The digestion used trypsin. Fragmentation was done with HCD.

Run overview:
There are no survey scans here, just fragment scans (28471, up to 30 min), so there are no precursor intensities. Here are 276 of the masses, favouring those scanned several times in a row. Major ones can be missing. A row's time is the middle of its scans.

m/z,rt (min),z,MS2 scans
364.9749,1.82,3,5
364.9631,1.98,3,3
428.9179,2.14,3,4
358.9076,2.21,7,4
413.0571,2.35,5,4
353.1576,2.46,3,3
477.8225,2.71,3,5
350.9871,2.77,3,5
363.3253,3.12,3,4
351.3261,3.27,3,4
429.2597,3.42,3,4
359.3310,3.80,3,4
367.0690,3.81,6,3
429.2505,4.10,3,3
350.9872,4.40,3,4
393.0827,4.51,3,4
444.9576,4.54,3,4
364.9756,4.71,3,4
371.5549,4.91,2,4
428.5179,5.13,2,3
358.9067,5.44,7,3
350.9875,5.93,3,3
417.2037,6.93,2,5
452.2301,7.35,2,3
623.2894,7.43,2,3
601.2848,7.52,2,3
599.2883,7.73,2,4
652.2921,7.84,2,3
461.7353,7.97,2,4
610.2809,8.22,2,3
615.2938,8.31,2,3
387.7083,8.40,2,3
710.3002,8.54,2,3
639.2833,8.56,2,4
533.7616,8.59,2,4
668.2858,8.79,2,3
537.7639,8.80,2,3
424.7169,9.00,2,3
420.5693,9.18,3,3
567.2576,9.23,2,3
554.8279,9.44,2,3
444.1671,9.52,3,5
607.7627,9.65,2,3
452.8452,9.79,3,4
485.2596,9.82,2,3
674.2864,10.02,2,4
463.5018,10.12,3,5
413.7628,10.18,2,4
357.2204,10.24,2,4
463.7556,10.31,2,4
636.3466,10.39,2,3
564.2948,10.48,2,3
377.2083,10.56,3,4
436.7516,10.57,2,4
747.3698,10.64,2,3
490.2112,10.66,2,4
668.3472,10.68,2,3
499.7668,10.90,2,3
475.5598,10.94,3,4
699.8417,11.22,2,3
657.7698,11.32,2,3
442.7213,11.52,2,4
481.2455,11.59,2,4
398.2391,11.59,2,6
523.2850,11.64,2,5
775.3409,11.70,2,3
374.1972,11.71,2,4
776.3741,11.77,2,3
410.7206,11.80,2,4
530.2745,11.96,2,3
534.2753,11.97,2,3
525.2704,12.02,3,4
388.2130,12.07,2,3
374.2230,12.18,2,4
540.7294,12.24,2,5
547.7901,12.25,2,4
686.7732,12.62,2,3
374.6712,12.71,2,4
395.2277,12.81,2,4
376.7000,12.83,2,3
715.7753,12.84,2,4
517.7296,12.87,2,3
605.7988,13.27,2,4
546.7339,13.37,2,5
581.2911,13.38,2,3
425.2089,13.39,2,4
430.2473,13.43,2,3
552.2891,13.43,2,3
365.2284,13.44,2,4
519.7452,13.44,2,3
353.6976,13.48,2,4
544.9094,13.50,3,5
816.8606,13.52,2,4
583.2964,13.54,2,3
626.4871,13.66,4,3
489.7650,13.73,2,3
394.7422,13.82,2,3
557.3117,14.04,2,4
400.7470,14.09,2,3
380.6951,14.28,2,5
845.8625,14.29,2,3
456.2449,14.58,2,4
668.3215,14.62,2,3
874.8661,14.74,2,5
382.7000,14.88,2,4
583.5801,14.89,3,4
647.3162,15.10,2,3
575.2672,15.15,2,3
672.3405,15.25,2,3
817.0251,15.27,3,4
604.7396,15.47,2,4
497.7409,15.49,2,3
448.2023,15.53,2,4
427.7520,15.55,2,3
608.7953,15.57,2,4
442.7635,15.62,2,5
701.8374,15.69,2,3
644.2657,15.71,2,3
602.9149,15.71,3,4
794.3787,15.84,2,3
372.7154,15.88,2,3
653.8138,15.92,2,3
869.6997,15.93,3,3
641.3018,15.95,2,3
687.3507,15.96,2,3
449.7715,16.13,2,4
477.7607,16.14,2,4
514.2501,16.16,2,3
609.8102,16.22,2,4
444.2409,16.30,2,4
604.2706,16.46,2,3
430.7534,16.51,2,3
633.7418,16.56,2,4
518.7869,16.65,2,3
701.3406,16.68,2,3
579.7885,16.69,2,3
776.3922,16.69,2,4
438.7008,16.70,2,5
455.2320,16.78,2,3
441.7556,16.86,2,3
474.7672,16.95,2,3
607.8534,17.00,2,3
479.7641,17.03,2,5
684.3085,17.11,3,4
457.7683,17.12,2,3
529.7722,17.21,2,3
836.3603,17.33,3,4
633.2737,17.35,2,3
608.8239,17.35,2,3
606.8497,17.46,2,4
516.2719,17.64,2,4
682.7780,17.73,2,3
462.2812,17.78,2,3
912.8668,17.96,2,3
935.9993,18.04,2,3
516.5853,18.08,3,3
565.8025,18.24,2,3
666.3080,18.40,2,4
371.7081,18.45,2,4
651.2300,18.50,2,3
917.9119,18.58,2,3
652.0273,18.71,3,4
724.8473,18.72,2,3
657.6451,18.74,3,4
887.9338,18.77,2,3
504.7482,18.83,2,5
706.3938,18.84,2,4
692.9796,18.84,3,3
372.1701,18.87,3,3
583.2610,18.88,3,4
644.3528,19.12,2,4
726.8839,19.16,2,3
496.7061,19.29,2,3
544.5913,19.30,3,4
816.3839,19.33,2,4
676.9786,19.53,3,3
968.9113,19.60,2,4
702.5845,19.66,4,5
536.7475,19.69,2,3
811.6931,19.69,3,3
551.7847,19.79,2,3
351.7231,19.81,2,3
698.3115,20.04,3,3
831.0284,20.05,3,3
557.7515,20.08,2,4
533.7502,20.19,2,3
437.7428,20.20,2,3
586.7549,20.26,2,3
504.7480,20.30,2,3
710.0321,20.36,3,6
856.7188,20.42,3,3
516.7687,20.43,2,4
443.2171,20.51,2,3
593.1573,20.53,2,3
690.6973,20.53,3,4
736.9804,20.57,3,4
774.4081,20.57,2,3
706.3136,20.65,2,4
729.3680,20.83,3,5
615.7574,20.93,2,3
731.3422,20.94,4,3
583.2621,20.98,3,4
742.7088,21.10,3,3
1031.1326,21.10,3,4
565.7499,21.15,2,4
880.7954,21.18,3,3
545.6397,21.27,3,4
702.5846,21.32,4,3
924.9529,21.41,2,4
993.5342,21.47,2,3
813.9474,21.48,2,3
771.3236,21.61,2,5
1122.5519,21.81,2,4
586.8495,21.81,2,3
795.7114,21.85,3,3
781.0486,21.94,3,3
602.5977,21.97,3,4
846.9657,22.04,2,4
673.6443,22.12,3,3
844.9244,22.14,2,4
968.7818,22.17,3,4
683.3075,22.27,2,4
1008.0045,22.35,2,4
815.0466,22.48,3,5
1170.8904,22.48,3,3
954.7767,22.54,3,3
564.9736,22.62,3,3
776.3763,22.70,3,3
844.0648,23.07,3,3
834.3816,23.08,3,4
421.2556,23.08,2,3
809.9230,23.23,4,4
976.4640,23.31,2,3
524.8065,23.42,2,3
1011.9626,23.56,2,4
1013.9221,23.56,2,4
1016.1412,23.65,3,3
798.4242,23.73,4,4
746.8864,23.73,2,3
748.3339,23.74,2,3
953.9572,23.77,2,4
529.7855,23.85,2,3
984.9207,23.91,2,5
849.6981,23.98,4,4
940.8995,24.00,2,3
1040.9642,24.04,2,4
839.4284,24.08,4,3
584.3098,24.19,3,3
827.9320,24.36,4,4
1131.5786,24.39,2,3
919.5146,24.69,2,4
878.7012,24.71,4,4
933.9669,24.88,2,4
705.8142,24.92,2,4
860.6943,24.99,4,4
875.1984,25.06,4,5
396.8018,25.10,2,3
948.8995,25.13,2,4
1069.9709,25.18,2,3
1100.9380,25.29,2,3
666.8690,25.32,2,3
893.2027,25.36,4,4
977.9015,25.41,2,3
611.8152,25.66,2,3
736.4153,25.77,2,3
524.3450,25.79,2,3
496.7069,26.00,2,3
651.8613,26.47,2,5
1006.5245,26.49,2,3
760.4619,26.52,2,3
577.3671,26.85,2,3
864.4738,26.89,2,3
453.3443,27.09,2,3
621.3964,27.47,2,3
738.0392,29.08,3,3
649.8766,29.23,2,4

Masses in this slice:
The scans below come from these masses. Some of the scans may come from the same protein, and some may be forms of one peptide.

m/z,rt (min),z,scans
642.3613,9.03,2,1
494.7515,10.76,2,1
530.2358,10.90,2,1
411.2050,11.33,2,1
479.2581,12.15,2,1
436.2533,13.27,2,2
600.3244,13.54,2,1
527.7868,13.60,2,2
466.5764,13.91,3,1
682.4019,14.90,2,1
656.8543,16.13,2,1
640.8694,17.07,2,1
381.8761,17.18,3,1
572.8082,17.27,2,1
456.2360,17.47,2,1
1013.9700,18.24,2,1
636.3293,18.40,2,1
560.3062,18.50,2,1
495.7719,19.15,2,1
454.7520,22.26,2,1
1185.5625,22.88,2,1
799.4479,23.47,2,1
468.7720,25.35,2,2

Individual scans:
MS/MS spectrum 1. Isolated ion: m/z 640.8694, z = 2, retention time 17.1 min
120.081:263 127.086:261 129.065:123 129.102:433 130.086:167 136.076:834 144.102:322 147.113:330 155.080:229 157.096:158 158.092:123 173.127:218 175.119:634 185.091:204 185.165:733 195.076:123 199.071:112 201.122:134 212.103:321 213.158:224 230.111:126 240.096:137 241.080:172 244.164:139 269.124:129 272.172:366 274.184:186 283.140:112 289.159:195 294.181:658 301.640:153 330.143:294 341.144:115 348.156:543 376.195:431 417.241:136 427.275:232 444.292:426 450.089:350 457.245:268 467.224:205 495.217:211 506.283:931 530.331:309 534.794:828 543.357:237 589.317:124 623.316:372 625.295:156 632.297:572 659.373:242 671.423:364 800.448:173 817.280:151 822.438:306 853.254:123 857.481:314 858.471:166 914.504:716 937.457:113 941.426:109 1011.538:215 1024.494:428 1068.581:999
Sequences that fit:
1. LVGPGGEQVGIVR [99%]
Fragment annotation: y1 +R = 175.119 | y2 +V = 274.184 | y4 +GI = 444.292 | y5 +V = 543.357 | y6 +Q = 671.423 | y7 +E = 800.448 | y8 +G = 857.481 | y9 +G = 914.504 | y10^2 +P = 506.283 | y11 +G = 1068.581 | y11^2 = 534.794 | b2 +LV = 213.158 | y1-NH3 = 158.092 | a2 = 185.165 | internal GPG = 212.103 | internal GPGG = 269.124 | internal PGGE = 341.144

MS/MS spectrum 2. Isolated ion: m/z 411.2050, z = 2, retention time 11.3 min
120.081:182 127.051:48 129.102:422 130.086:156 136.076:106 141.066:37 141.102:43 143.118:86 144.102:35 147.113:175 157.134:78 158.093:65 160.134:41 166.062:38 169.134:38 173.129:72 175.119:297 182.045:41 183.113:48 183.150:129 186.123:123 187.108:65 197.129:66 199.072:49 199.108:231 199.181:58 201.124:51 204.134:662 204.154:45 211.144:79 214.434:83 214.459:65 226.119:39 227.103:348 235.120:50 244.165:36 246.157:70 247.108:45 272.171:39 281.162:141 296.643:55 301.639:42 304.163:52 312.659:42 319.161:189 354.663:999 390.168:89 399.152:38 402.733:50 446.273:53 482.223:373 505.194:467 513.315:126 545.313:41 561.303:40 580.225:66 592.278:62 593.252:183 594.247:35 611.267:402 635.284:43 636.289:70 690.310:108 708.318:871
Sequences that fit:
1. IPEYDGK [99%]
Fragment annotation: y1 +K = 147.113 | y2 +G = 204.134 | y3 +D = 319.161 | y4 +Y = 482.223 | y5 +E = 611.267 | y6 +P = 708.318 | y6^2 = 354.663 | b2 +IP = 211.144 | y1-H2O = 129.102 | y1-NH3 = 130.086 | y2-H2O = 186.123 | y2-NH3 = 187.108 | y5-H2O = 593.252 | y6-H2O = 690.310 | a2 = 183.150 | internal PE-CO = 199.108 | internal PE = 227.103 | internal PEY = 390.168 | internal PEYD = 505.194 | imm Y = 136.076

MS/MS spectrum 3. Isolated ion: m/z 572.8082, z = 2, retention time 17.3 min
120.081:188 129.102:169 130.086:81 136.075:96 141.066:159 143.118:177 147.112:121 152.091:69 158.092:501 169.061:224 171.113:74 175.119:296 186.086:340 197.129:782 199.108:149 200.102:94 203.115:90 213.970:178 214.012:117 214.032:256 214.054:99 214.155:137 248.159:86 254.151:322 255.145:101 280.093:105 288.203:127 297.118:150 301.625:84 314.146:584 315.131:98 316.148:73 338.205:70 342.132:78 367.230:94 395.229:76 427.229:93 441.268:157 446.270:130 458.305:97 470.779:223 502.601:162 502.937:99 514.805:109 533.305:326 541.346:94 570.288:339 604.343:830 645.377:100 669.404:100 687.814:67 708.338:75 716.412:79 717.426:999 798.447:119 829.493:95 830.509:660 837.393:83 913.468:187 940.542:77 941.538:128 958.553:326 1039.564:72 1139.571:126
Sequences that fit:
1. NAELAHIFTK isolated at M+1 [90%]
Fragment annotation: y1 +K = 147.112 | y2 +T = 248.159 | y3 +F = 395.229 | y5 +HI = 645.377 | y6 +A = 716.412 | y7 +L = 829.493 | y8 +E = 958.553 | b2 +NA = 186.086 | b3 +E = 315.131 | y1-H2O = 129.102 | y1-NH3 = 130.086 | y8-H2O = 940.542 | b2-NH3 = 169.061 | b3-H2O = 297.118 | a2 = 158.092 | imm F = 120.081 | y8-H2O M+1 = 941.538

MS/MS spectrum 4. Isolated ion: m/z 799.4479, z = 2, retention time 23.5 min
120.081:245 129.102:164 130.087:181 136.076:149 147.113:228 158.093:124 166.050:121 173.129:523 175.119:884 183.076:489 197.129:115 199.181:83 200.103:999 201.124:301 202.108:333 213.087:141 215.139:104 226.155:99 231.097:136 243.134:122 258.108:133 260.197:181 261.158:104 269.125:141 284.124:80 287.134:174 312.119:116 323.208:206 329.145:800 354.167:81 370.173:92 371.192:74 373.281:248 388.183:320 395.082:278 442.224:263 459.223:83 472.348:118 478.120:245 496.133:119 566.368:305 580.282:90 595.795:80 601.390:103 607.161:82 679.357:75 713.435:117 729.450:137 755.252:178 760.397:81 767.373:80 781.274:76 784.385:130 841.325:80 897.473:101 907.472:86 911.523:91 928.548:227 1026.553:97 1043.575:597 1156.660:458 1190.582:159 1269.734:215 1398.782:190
Sequences that fit:
1. AQELLDQAQEVLLK [99%]
Fragment annotation: y1 +K = 147.113 | y2 +L = 260.197 | y3 +L = 373.281 | y4 +V = 472.348 | y5 +E = 601.390 | y6 +Q = 729.450 | y8 +QA = 928.548 | y9 +D = 1043.575 | y10 +L = 1156.660 | y11 +L = 1269.734 | y12 +E = 1398.782 | b2 +AQ = 200.103 | b3 +E = 329.145 | b4 +L = 442.224 | y1-H2O = 129.102 | y1-NH3 = 130.087 | y8-NH3 = 911.523 | y9-NH3 = 1026.553 | b2-NH3 = 183.076 | b3-NH3 = 312.119 | internal EL-CO = 215.139 | internal EL = 243.134 | internal QE = 258.108 | internal QEL = 371.192

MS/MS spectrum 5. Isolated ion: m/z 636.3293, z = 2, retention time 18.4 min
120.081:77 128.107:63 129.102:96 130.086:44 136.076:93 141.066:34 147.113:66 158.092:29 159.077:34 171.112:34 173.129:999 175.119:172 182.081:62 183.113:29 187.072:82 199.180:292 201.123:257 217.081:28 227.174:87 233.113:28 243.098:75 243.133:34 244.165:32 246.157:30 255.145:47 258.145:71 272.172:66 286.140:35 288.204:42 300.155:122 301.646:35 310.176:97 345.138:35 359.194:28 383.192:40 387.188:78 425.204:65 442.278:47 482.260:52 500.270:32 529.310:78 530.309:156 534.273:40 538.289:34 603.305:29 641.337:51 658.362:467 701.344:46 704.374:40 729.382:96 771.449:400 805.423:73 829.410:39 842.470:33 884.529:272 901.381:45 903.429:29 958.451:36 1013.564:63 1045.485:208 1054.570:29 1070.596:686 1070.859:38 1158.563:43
Sequences that fit:
1. ILSEQYLDYK [99%]
Fragment annotation: y1 +K = 147.113 | y2 +Y = 310.176 | y3 +D = 425.204 | y4 +L = 538.289 | y5 +Y = 701.344 | y6 +Q = 829.410 | y7 +E = 958.451 | y8 +S = 1045.485 | y9 +L = 1158.563 | b2 +IL = 227.174 | y1-H2O = 129.102 | y1-NH3 = 130.086 | a2 = 199.180 | imm Y = 136.076
Likely interfering peptide: TVGELIQNQIR, charge 2, m/z 635.86; its peaks: y1 = 175.119 | b2 = 201.123 | b3 = 258.145 | y2 = 288.204 | b4 = 387.188 | b5 = 500.270 | y4 = 530.309 | y5 = 658.362 | y6 = 771.449 | y7 = 884.529 | y9 = 1070.596

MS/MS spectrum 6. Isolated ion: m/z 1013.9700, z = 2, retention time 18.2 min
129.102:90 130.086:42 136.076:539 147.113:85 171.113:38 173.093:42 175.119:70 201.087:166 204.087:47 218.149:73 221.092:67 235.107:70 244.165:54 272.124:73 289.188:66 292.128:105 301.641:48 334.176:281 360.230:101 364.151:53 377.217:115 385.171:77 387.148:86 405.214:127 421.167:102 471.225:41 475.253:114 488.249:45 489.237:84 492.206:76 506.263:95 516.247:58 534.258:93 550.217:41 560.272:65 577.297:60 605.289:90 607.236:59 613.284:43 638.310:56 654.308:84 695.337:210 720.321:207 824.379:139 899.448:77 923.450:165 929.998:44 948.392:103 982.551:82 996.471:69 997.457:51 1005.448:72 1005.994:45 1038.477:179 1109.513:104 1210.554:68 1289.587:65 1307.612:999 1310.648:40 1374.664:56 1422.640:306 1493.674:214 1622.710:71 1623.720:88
Sequences that fit:
1. LGYAEADPTADVEGYDAAAK [99%]
Fragment annotation: y1 +K = 147.113 | y2 +A = 218.149 | y3 +A = 289.188 | y5 +DA = 475.253 | y6 +Y = 638.310 | y7 +G = 695.337 | y8 +E = 824.379 | y9 +V = 923.450 | y10 +D = 1038.477 | y11 +A = 1109.513 | y12 +T = 1210.554 | y13 +P = 1307.612 | y13^2 = 654.308 | y14 +D = 1422.640 | y15 +A = 1493.674 | y16 +E = 1622.710 | b2 +LG = 171.113 | b3 +Y = 334.176 | b4 +A = 405.214 | b5 +E = 534.258 | b6 +A = 605.289 | b7 +D = 720.321 | y1-H2O = 129.102 | y1-NH3 = 130.086 | b5-H2O = 516.247 | a4 = 377.217 | a5 = 506.263 | a6 = 577.297 | parent-NH3^2 = 1005.448 | internal TA = 173.093 | internal AE = 201.087 | internal GY = 221.092 | internal YA = 235.107 | internal AEA = 272.124 | internal GYA = 292.128 | internal YAE = 364.151 | internal ADPT = 385.171 | internal PTADVE = 613.284 | imm Y = 136.076 | y16 M+1 = 1623.720

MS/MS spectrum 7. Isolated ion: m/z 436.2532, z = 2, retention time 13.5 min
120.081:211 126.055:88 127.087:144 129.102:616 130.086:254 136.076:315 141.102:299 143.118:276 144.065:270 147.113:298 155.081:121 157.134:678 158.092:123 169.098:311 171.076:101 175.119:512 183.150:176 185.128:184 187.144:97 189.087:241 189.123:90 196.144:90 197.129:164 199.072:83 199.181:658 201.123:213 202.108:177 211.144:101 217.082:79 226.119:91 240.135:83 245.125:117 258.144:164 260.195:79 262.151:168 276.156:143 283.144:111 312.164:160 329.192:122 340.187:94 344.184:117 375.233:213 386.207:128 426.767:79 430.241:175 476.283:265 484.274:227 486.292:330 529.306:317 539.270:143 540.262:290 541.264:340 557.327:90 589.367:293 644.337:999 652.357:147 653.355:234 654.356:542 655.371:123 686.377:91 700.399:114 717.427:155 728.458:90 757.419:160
Sequences that fit:
1. GPQITLSR [99%]
Fragment annotation: y1 +R = 175.119 | y2 +S = 262.151 | y3 +L = 375.233 | y4 +T = 476.283 | y5 +I = 589.367 | y6 +Q = 717.427 | b2 +GP = 155.081 | b3 +Q = 283.144 | y1-NH3 = 158.092 | y2-NH3 = 245.125 | y6-NH3 = 700.399 | a2 = 127.087

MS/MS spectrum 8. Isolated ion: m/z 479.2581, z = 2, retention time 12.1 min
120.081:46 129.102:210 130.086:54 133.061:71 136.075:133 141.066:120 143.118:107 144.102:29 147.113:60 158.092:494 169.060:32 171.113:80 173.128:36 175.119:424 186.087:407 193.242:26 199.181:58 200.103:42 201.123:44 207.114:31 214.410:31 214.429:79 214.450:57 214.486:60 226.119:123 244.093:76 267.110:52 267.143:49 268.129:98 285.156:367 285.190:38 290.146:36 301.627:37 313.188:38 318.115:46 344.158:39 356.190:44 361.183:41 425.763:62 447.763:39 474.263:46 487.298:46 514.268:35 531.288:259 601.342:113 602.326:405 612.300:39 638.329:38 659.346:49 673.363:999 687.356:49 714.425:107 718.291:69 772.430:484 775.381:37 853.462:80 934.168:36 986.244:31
Sequences that fit:
1. NAVAAGLADR [99%]
Fragment annotation: y1 +R = 175.119 | y2 +D = 290.146 | y3 +A = 361.183 | y4 +L = 474.263 | y5 +G = 531.288 | y6 +A = 602.326 | y7 +A = 673.363 | y8 +V = 772.430 | b2 +NA = 186.087 | b3 +V = 285.156 | b4 +A = 356.190 | y3-NH3 = 344.158 | b2-NH3 = 169.060 | b3-H2O = 267.143 | b3-NH3 = 268.129 | a2 = 158.092 | internal AV-CO = 143.118 | internal AV = 171.113 | internal AAG = 200.103 | internal AVAA = 313.188

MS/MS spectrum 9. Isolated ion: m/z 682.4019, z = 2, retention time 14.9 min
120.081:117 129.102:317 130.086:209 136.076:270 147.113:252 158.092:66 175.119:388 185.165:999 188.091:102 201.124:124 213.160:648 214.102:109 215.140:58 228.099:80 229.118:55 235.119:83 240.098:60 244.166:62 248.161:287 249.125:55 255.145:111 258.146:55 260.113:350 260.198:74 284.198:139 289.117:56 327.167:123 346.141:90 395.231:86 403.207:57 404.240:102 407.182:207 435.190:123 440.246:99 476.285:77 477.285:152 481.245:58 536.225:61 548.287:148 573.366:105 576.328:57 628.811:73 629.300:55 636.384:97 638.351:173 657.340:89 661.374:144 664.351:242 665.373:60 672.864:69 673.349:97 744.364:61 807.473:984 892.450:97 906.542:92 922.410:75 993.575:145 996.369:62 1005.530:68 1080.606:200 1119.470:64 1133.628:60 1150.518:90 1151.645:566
Sequences that fit:
1. IVASSVPHAEILK [99%]
Fragment annotation: y1 +K = 147.113 | y2 +L = 260.198 | y5 +AEI = 573.366 | y7 +PH = 807.473 | y7^2 = 404.240 | y8 +V = 906.542 | y9 +S = 993.575 | y10 +S = 1080.606 | y11 +A = 1151.645 | y11^2 = 576.328 | b2 +IV = 213.160 | b3 +A = 284.198 | y1-H2O = 129.102 | y1-NH3 = 130.086 | y7-H2O^2 = 395.231 | y11-H2O = 1133.628 | a2 = 185.165 | internal PH = 235.119 | internal VAS = 258.146 | internal PHAEI = 548.287

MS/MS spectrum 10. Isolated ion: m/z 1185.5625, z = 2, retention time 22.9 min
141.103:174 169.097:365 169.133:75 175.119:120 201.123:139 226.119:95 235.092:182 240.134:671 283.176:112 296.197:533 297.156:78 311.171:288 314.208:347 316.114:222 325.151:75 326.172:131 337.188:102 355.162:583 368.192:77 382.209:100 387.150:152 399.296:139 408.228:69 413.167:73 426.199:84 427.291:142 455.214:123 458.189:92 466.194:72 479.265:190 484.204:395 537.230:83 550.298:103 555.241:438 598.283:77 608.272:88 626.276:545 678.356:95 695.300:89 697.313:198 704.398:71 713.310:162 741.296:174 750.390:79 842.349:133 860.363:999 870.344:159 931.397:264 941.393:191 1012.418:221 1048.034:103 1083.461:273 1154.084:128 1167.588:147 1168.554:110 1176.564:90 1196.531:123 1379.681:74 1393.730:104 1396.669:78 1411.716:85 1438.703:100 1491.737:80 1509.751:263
Sequences that fit:
1. ISLIPVEEGNDEAAAPAADEAASE isolated at M+1 [90%]
Fragment annotation: y2 +SE = 235.092 | y9 = 860.363 | y10 +A = 931.397 | b2 +IS = 201.123 | b3 +L = 314.208 | b4 +I = 427.291 | b11 = 1167.588 | b14 +EAA = 1438.703 | b15 +A = 1509.751 | y9-H2O = 842.349 | b3-H2O = 296.197 | b15-H2O = 1491.737 | a4 = 399.296 | internal AAP = 240.134 | internal AAAP = 311.171 | internal EEG = 316.114 | internal PVE = 326.172 | internal PAAD = 355.162 | internal DEAA = 387.150 | internal PVEE = 455.214 | internal PAADE = 484.204 | internal PAADEA = 555.241 | internal PVEEGN = 626.276

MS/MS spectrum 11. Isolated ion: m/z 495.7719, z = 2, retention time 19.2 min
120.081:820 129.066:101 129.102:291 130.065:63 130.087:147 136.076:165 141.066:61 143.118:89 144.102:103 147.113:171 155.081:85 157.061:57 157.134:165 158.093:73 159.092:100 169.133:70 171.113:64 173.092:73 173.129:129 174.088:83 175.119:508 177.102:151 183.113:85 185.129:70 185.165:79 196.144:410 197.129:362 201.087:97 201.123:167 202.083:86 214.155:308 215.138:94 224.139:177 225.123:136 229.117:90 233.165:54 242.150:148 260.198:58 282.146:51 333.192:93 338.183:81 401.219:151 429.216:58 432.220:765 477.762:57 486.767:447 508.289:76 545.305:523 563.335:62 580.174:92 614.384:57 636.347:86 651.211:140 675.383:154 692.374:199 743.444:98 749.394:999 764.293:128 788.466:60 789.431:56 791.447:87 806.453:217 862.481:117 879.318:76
Sequences that fit:
1. QLGFLGAER [99%]
Fragment annotation: y1 +R = 175.119 | y4 +GAE = 432.220 | y5 +L = 545.305 | y6 +F = 692.374 | y7 +G = 749.394 | y8 +L = 862.481 | b2 +QL = 242.150 | y1-NH3 = 158.093 | b2-H2O = 224.139 | b2-NH3 = 225.123 | b3-NH3 = 282.146 | b4-NH3 = 429.216 | a2 = 214.155 | parent-H2O^2 = 486.767 | internal GA = 129.066 | internal LG-CO = 143.118 | internal LG = 171.113 | internal AE-CO = 173.092 | internal AE = 201.087 | imm F = 120.081

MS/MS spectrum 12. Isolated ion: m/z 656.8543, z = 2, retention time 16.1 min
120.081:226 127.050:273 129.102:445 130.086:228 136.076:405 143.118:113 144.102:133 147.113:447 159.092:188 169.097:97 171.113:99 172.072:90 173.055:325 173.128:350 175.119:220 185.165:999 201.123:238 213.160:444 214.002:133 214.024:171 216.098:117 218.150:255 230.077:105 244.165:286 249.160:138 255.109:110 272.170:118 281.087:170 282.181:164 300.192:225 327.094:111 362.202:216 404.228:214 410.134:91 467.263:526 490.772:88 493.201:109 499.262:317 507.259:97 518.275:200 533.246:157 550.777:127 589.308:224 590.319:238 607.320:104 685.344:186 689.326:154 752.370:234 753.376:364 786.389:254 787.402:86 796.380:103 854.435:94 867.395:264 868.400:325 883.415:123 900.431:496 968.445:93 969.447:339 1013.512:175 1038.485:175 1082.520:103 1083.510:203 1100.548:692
Sequences that fit:
1. VLSLNTWHGGTK [99%]
Fragment annotation: y1 +K = 147.113 | y4 +GGT = 362.202 | y5 +H = 499.262 | y6 +W = 685.344 | y7 +T = 786.389 | y8 +N = 900.431 | y9 +L = 1013.512 | y9^2 = 507.259 | y10 +S = 1100.548 | y10^2 = 550.777 | y11^2 +L = 607.320 | b2 +VL = 213.160 | b3 +S = 300.192 | y1-H2O = 129.102 | y1-NH3 = 130.086 | b3-H2O = 282.181 | a2 = 185.165 | internal GGT = 216.098 | imm W = 159.092

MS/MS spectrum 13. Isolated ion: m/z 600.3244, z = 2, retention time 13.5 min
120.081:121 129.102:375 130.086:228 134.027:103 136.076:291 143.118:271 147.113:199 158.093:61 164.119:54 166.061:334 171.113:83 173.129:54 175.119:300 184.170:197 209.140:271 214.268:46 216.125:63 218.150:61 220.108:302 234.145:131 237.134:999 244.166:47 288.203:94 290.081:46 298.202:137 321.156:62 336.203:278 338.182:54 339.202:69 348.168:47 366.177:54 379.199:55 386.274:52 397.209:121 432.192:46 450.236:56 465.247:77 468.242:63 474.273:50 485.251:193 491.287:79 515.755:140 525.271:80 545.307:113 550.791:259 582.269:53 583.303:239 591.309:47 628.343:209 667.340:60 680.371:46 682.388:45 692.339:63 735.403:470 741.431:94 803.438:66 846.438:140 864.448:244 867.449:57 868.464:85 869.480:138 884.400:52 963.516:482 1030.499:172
Sequences that fit:
1. VHVEPLGAYSK [99%]
Fragment annotation: y1 +K = 147.113 | y2 +S = 234.145 | y3 +Y = 397.209 | y4 +A = 468.242 | y5 +G = 525.271 | y7 +PL = 735.403 | y8 +E = 864.448 | y9 +V = 963.516 | y10^2 +H = 550.791 | b2 +VH = 237.134 | b3 +V = 336.203 | b4 +E = 465.247 | b8 = 803.438 | y1-H2O = 129.102 | y1-NH3 = 130.086 | y3-H2O = 379.199 | y4-H2O = 450.236 | y8-H2O = 846.438 | a2 = 209.140 | internal LG-CO = 143.118 | internal LG = 171.113 | internal PLGA = 339.202 | internal HVE-H2O = 348.168 | internal HVE = 366.177 | imm Y = 136.076

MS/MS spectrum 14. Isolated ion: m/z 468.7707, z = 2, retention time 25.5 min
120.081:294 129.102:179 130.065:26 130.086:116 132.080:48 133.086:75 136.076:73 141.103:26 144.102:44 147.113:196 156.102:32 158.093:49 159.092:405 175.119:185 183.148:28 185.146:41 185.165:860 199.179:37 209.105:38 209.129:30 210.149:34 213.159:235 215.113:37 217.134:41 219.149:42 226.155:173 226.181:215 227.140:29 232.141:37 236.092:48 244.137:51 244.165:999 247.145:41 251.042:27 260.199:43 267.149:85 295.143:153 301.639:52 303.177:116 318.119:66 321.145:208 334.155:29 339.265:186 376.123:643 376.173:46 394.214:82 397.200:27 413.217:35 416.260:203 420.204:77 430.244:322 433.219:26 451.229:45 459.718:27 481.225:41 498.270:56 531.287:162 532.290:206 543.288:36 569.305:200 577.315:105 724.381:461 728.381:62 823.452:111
Sequences that fit:
1. IVFFWPK [99%]
Fragment annotation: y1 +K = 147.113 | y2 +P = 244.165 | y3 +W = 430.244 | y4 +F = 577.315 | y5 +F = 724.381 | y6 +V = 823.452 | b2 +IV = 213.159 | y1-H2O = 129.102 | y1-NH3 = 130.086 | y2-H2O = 226.155 | y2-NH3 = 227.140 | y3-NH3 = 413.217 | a2 = 185.165 | internal VF-CO = 219.149 | internal VF = 247.145 | internal FF-CO = 267.149 | internal FF = 295.143 | internal FW = 334.155 | internal VFF = 394.214 | internal FFW = 481.225 | imm F = 120.081 | imm W = 159.092

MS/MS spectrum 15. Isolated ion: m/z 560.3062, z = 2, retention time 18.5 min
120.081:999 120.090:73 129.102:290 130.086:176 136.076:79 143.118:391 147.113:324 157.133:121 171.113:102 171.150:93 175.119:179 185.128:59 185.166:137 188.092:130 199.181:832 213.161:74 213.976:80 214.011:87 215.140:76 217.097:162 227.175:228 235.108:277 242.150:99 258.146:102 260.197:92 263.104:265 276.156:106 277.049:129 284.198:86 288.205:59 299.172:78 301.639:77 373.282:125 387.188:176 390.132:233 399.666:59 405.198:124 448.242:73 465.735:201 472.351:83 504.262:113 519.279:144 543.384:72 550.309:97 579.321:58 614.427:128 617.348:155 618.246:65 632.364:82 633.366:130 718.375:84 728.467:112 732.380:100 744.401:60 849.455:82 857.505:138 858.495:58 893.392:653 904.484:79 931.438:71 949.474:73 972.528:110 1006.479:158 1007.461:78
Sequences that fit:
1. FDENAAVLIK [65%]
2. FDENAAVIIK [35%]
Fragment annotation (top candidate): y1 +K = 147.113 | y2 +I = 260.197 | y3 +L = 373.282 | y4 +V = 472.351 | y5 +A = 543.384 | y6 +A = 614.427 | y7 +N = 728.467 | y8 +E = 857.505 | y9 +D = 972.528 | b2 +FD = 263.104 | y1-H2O = 129.102 | y1-NH3 = 130.086 | a2 = 235.108 | internal AAV = 242.150 | internal AVL = 284.198 | imm F = 120.081

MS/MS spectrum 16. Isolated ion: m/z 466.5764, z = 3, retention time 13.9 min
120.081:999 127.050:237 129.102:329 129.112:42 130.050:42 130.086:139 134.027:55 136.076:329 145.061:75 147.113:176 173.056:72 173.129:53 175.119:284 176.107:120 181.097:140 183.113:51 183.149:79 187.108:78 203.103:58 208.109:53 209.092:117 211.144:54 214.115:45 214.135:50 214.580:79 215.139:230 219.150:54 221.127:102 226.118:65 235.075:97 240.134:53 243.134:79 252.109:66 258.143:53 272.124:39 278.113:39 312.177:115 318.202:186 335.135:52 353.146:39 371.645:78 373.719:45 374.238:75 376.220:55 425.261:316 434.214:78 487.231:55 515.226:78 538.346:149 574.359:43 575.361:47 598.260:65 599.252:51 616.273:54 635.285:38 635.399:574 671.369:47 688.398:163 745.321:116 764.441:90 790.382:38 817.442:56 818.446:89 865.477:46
Sequences that fit:
1. QPSGYTEPILHR [99%]
Fragment annotation: y1 +R = 175.119 | y2 +H = 312.177 | y3 +L = 425.261 | y4 +I = 538.346 | y5 +P = 635.399 | y5^2 = 318.202 | y6 +E = 764.441 | b2 +QP = 226.118 | y6-H2O^2 = 373.719 | b2-H2O = 208.109 | b2-NH3 = 209.092 | b4-NH3 = 353.146 | b5-H2O = 515.226 | b6-H2O = 616.273 | b7-H2O = 745.321 | imm R = 129.112 | imm Y = 136.076

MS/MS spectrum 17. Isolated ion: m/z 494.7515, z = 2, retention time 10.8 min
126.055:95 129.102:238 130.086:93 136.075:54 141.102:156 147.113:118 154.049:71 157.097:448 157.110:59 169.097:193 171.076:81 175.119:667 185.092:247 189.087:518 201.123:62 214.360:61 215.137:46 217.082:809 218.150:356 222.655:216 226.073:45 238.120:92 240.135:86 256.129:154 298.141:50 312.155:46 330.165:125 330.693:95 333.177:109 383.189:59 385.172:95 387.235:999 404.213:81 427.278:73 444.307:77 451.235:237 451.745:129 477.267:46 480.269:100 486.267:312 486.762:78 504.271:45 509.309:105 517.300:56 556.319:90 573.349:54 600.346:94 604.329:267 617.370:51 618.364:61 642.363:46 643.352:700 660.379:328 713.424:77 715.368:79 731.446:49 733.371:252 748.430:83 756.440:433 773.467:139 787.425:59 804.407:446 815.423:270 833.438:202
Sequences that fit:
1. SPAESIADAK [99%]
Fragment annotation: y1 +K = 147.113 | y2 +A = 218.150 | y3 +D = 333.177 | y4 +A = 404.213 | y5 +I = 517.300 | y6 +S = 604.329 | y7 +E = 733.371 | y8 +A = 804.407 | y9^2 +P = 451.235 | b2 +SP = 185.092 | b3 +A = 256.129 | b4 +E = 385.172 | y1-H2O = 129.102 | y1-NH3 = 130.086 | y2-NH3 = 201.123 | y7-H2O = 715.368 | b3-H2O = 238.120 | a2 = 157.097 | internal PAE = 298.141 | internal ESI-H2O = 312.155 | internal ESI = 330.165

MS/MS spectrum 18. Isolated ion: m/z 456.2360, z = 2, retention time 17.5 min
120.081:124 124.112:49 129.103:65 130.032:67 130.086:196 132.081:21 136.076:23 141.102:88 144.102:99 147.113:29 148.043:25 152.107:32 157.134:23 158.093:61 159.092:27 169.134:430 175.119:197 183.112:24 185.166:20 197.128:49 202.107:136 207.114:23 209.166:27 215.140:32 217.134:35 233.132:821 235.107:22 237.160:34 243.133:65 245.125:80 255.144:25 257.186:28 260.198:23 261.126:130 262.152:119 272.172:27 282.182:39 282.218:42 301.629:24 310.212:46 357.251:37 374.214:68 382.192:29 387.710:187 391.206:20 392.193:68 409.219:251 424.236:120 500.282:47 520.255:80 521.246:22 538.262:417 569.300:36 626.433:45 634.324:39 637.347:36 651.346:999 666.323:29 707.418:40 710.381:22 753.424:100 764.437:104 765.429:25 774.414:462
Sequences that fit:
1. M(ox)ILEFSR [99%]
Fragment annotation: y1 +R = 175.119 | y2 +S = 262.152 | y3 +F = 409.219 | y4 +E = 538.262 | y5 +L = 651.346 | y6 +I = 764.437 | b2 +M(ox)I = 261.126 | b3 +L = 374.214 | y1-NH3 = 158.093 | y2-NH3 = 245.125 | y3-H2O = 391.206 | y3-NH3 = 392.193 | y4-H2O = 520.255 | y5-NH3 = 634.324 | b2-CH4SO = 197.128 | b3-CH4SO = 310.212 | a2 = 233.132 | parent-CH4SO^2 = 424.236 | internal FS-CO = 207.114 | internal LE-CO = 215.140 | internal FS = 235.107 | internal LE = 243.133 | imm F = 120.081

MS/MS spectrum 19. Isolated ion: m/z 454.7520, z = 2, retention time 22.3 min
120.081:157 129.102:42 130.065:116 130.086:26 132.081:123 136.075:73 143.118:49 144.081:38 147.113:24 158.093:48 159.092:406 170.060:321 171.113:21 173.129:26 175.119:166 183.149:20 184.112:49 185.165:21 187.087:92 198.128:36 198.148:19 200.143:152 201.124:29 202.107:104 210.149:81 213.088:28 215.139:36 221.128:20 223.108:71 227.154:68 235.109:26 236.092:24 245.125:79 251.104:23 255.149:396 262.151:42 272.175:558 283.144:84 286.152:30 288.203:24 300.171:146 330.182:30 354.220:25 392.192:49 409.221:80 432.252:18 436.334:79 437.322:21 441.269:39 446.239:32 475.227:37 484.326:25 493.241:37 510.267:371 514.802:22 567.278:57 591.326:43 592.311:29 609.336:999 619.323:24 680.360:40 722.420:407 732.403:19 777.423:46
Sequences that fit:
1. WLVTFSR [99%]
Fragment annotation: y1 +R = 175.119 | y2 +S = 262.151 | y3 +F = 409.221 | y4 +T = 510.267 | y5 +V = 609.336 | y6 +L = 722.420 | b2 +WL = 300.171 | y1-NH3 = 158.093 | y2-NH3 = 245.125 | y3-NH3 = 392.192 | y4-NH3 = 493.241 | y5-H2O = 591.326 | y5-NH3 = 592.311 | a2 = 272.175 | parent-NH3^2 = 446.239 | internal VT-CO = 173.129 | internal VT = 201.124 | internal FS = 235.109 | imm F = 120.081 | imm W = 159.092

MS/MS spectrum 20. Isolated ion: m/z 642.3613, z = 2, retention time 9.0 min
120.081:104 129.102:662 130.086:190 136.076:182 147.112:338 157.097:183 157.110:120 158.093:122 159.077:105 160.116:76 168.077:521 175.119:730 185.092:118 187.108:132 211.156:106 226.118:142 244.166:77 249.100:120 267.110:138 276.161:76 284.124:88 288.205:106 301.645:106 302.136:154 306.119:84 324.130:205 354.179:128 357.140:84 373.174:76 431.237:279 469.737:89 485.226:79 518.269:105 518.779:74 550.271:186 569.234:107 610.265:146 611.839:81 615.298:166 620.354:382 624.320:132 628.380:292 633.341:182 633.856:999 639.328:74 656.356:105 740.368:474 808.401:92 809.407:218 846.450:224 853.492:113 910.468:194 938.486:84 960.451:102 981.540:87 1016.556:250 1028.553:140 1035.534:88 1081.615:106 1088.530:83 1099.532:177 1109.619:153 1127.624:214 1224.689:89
Sequences that fit:
1. RVTGLTPQQQR [99%]
Fragment annotation: y1 +R = 175.119 | y3 +QQ = 431.237 | y5 +PQ = 656.356 | y9 = 1028.553 | y10 +V = 1127.624 | b6 = 628.380 | b8 +PQ = 853.492 | b9 +Q = 981.540 | b10 +Q = 1109.619 | y1-H2O = 157.110 | y1-NH3 = 158.093 | y5-NH3 = 639.328 | y6-NH3 = 740.368 | y8-NH3 = 910.468 | a10 = 1081.615 | parent-NH3^2 = 633.856 | internal PQQ = 354.179

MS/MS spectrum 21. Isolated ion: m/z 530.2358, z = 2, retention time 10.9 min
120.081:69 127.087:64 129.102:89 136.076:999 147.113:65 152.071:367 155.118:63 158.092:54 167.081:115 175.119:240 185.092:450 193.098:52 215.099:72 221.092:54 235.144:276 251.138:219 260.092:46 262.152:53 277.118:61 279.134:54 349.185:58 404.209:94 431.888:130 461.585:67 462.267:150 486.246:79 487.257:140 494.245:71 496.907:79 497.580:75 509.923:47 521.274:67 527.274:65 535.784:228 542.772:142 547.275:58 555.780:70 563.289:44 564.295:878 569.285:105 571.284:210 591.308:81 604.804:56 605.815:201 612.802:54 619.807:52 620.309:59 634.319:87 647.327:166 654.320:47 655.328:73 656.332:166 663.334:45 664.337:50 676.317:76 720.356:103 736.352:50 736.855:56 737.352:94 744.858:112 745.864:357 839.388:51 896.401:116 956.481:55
Sequences that fit:
1. YGYEEAAEK [99%]
Fragment annotation: y1 +K = 147.113 | y5 = 547.275 | y6 +E = 676.317 | y8 +GY = 896.401 | b2 +YG = 221.092 | y1-H2O = 129.102 | a2 = 193.098 | imm Y = 136.076

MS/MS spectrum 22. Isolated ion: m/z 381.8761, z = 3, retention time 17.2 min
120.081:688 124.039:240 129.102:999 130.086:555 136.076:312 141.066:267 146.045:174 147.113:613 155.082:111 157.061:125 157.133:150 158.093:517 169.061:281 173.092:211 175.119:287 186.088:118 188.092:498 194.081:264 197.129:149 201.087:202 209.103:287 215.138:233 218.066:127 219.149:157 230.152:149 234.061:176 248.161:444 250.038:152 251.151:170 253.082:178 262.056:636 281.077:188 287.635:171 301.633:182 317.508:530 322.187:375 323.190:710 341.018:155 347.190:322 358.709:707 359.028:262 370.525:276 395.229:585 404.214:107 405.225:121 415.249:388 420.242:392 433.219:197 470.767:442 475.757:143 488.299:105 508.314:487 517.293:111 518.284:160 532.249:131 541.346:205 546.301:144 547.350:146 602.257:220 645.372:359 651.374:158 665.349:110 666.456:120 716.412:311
Sequences that fit:
1. NAELAHIFTK [99%]
Fragment annotation: y1 +K = 147.113 | y2 +T = 248.161 | y3 +F = 395.229 | y4 +I = 508.314 | y5 +H = 645.372 | y5^2 = 323.190 | y6 +A = 716.412 | y6^2 = 358.709 | y7^2 +L = 415.249 | b2 +NA = 186.088 | y1-H2O = 129.102 | y1-NH3 = 130.086 | y2-H2O = 230.152 | y8-H2O^2 = 470.767 | b2-NH3 = 169.061 | a2 = 158.093 | internal LAH = 322.187 | imm F = 120.081

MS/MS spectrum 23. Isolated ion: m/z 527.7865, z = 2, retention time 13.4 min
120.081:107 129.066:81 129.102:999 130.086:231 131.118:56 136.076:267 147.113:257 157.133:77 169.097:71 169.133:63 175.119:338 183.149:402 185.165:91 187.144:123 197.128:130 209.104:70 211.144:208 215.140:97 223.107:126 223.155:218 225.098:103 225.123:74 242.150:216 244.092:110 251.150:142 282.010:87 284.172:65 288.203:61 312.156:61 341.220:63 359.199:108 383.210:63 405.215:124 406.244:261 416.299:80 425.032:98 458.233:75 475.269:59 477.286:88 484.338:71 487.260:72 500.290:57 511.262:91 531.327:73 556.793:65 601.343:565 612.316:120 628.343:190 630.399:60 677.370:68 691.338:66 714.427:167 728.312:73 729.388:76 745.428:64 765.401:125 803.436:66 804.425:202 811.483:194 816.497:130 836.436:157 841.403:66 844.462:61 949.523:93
Sequences that fit:
1. AGDPLGQAAVR [99%]
Fragment annotation: y1 +R = 175.119 | y6 = 601.343 | y7 +L = 714.427 | y8 +P = 811.483 | y8^2 = 406.244 | b2 +AG = 129.066 | b3 +D = 244.092
Likely interfering peptide: KVIQYLAHVASSHK, charge 3, m/z 527.63; its peaks: y1 = 147.113 | y2 = 284.172 | y4 = 458.233 | y6 = 628.343 | y7 = 765.401 | b7 = 816.497 | y8 = 836.436 | y9 = 949.523

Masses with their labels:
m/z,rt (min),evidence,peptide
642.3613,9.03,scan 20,RVTGLTPQQQR
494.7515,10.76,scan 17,SPAESIADAK
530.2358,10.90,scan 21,YGYEEAAEK
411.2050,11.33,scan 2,IPEYDGK
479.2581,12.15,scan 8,NAVAAGLADR
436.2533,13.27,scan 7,GPQITLSR
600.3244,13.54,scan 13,VHVEPLGAYSK
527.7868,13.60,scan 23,AGDPLGQAAVR
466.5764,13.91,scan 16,QPSGYTEPILHR
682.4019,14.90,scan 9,IVASSVPHAEILK
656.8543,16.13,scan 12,VLSLNTWHGGTK
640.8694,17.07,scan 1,LVGPGGEQVGIVR
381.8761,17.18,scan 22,NAELAHIFTK
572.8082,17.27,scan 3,NAELAHIFTK isolated at M+1
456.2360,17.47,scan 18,M(ox)ILEFSR
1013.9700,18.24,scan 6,LGYAEADPTADVEGYDAAAK
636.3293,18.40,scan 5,ILSEQYLDYK
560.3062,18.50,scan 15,FDENAAVLIK (I or L uncertain)
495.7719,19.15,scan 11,QLGFLGAER
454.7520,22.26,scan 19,WLVTFSR
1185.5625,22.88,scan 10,ISLIPVEEGNDEAAAPAADEAASE isolated at M+1
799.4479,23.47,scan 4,AQELLDQAQEVLLK
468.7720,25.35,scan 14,IVFFWPK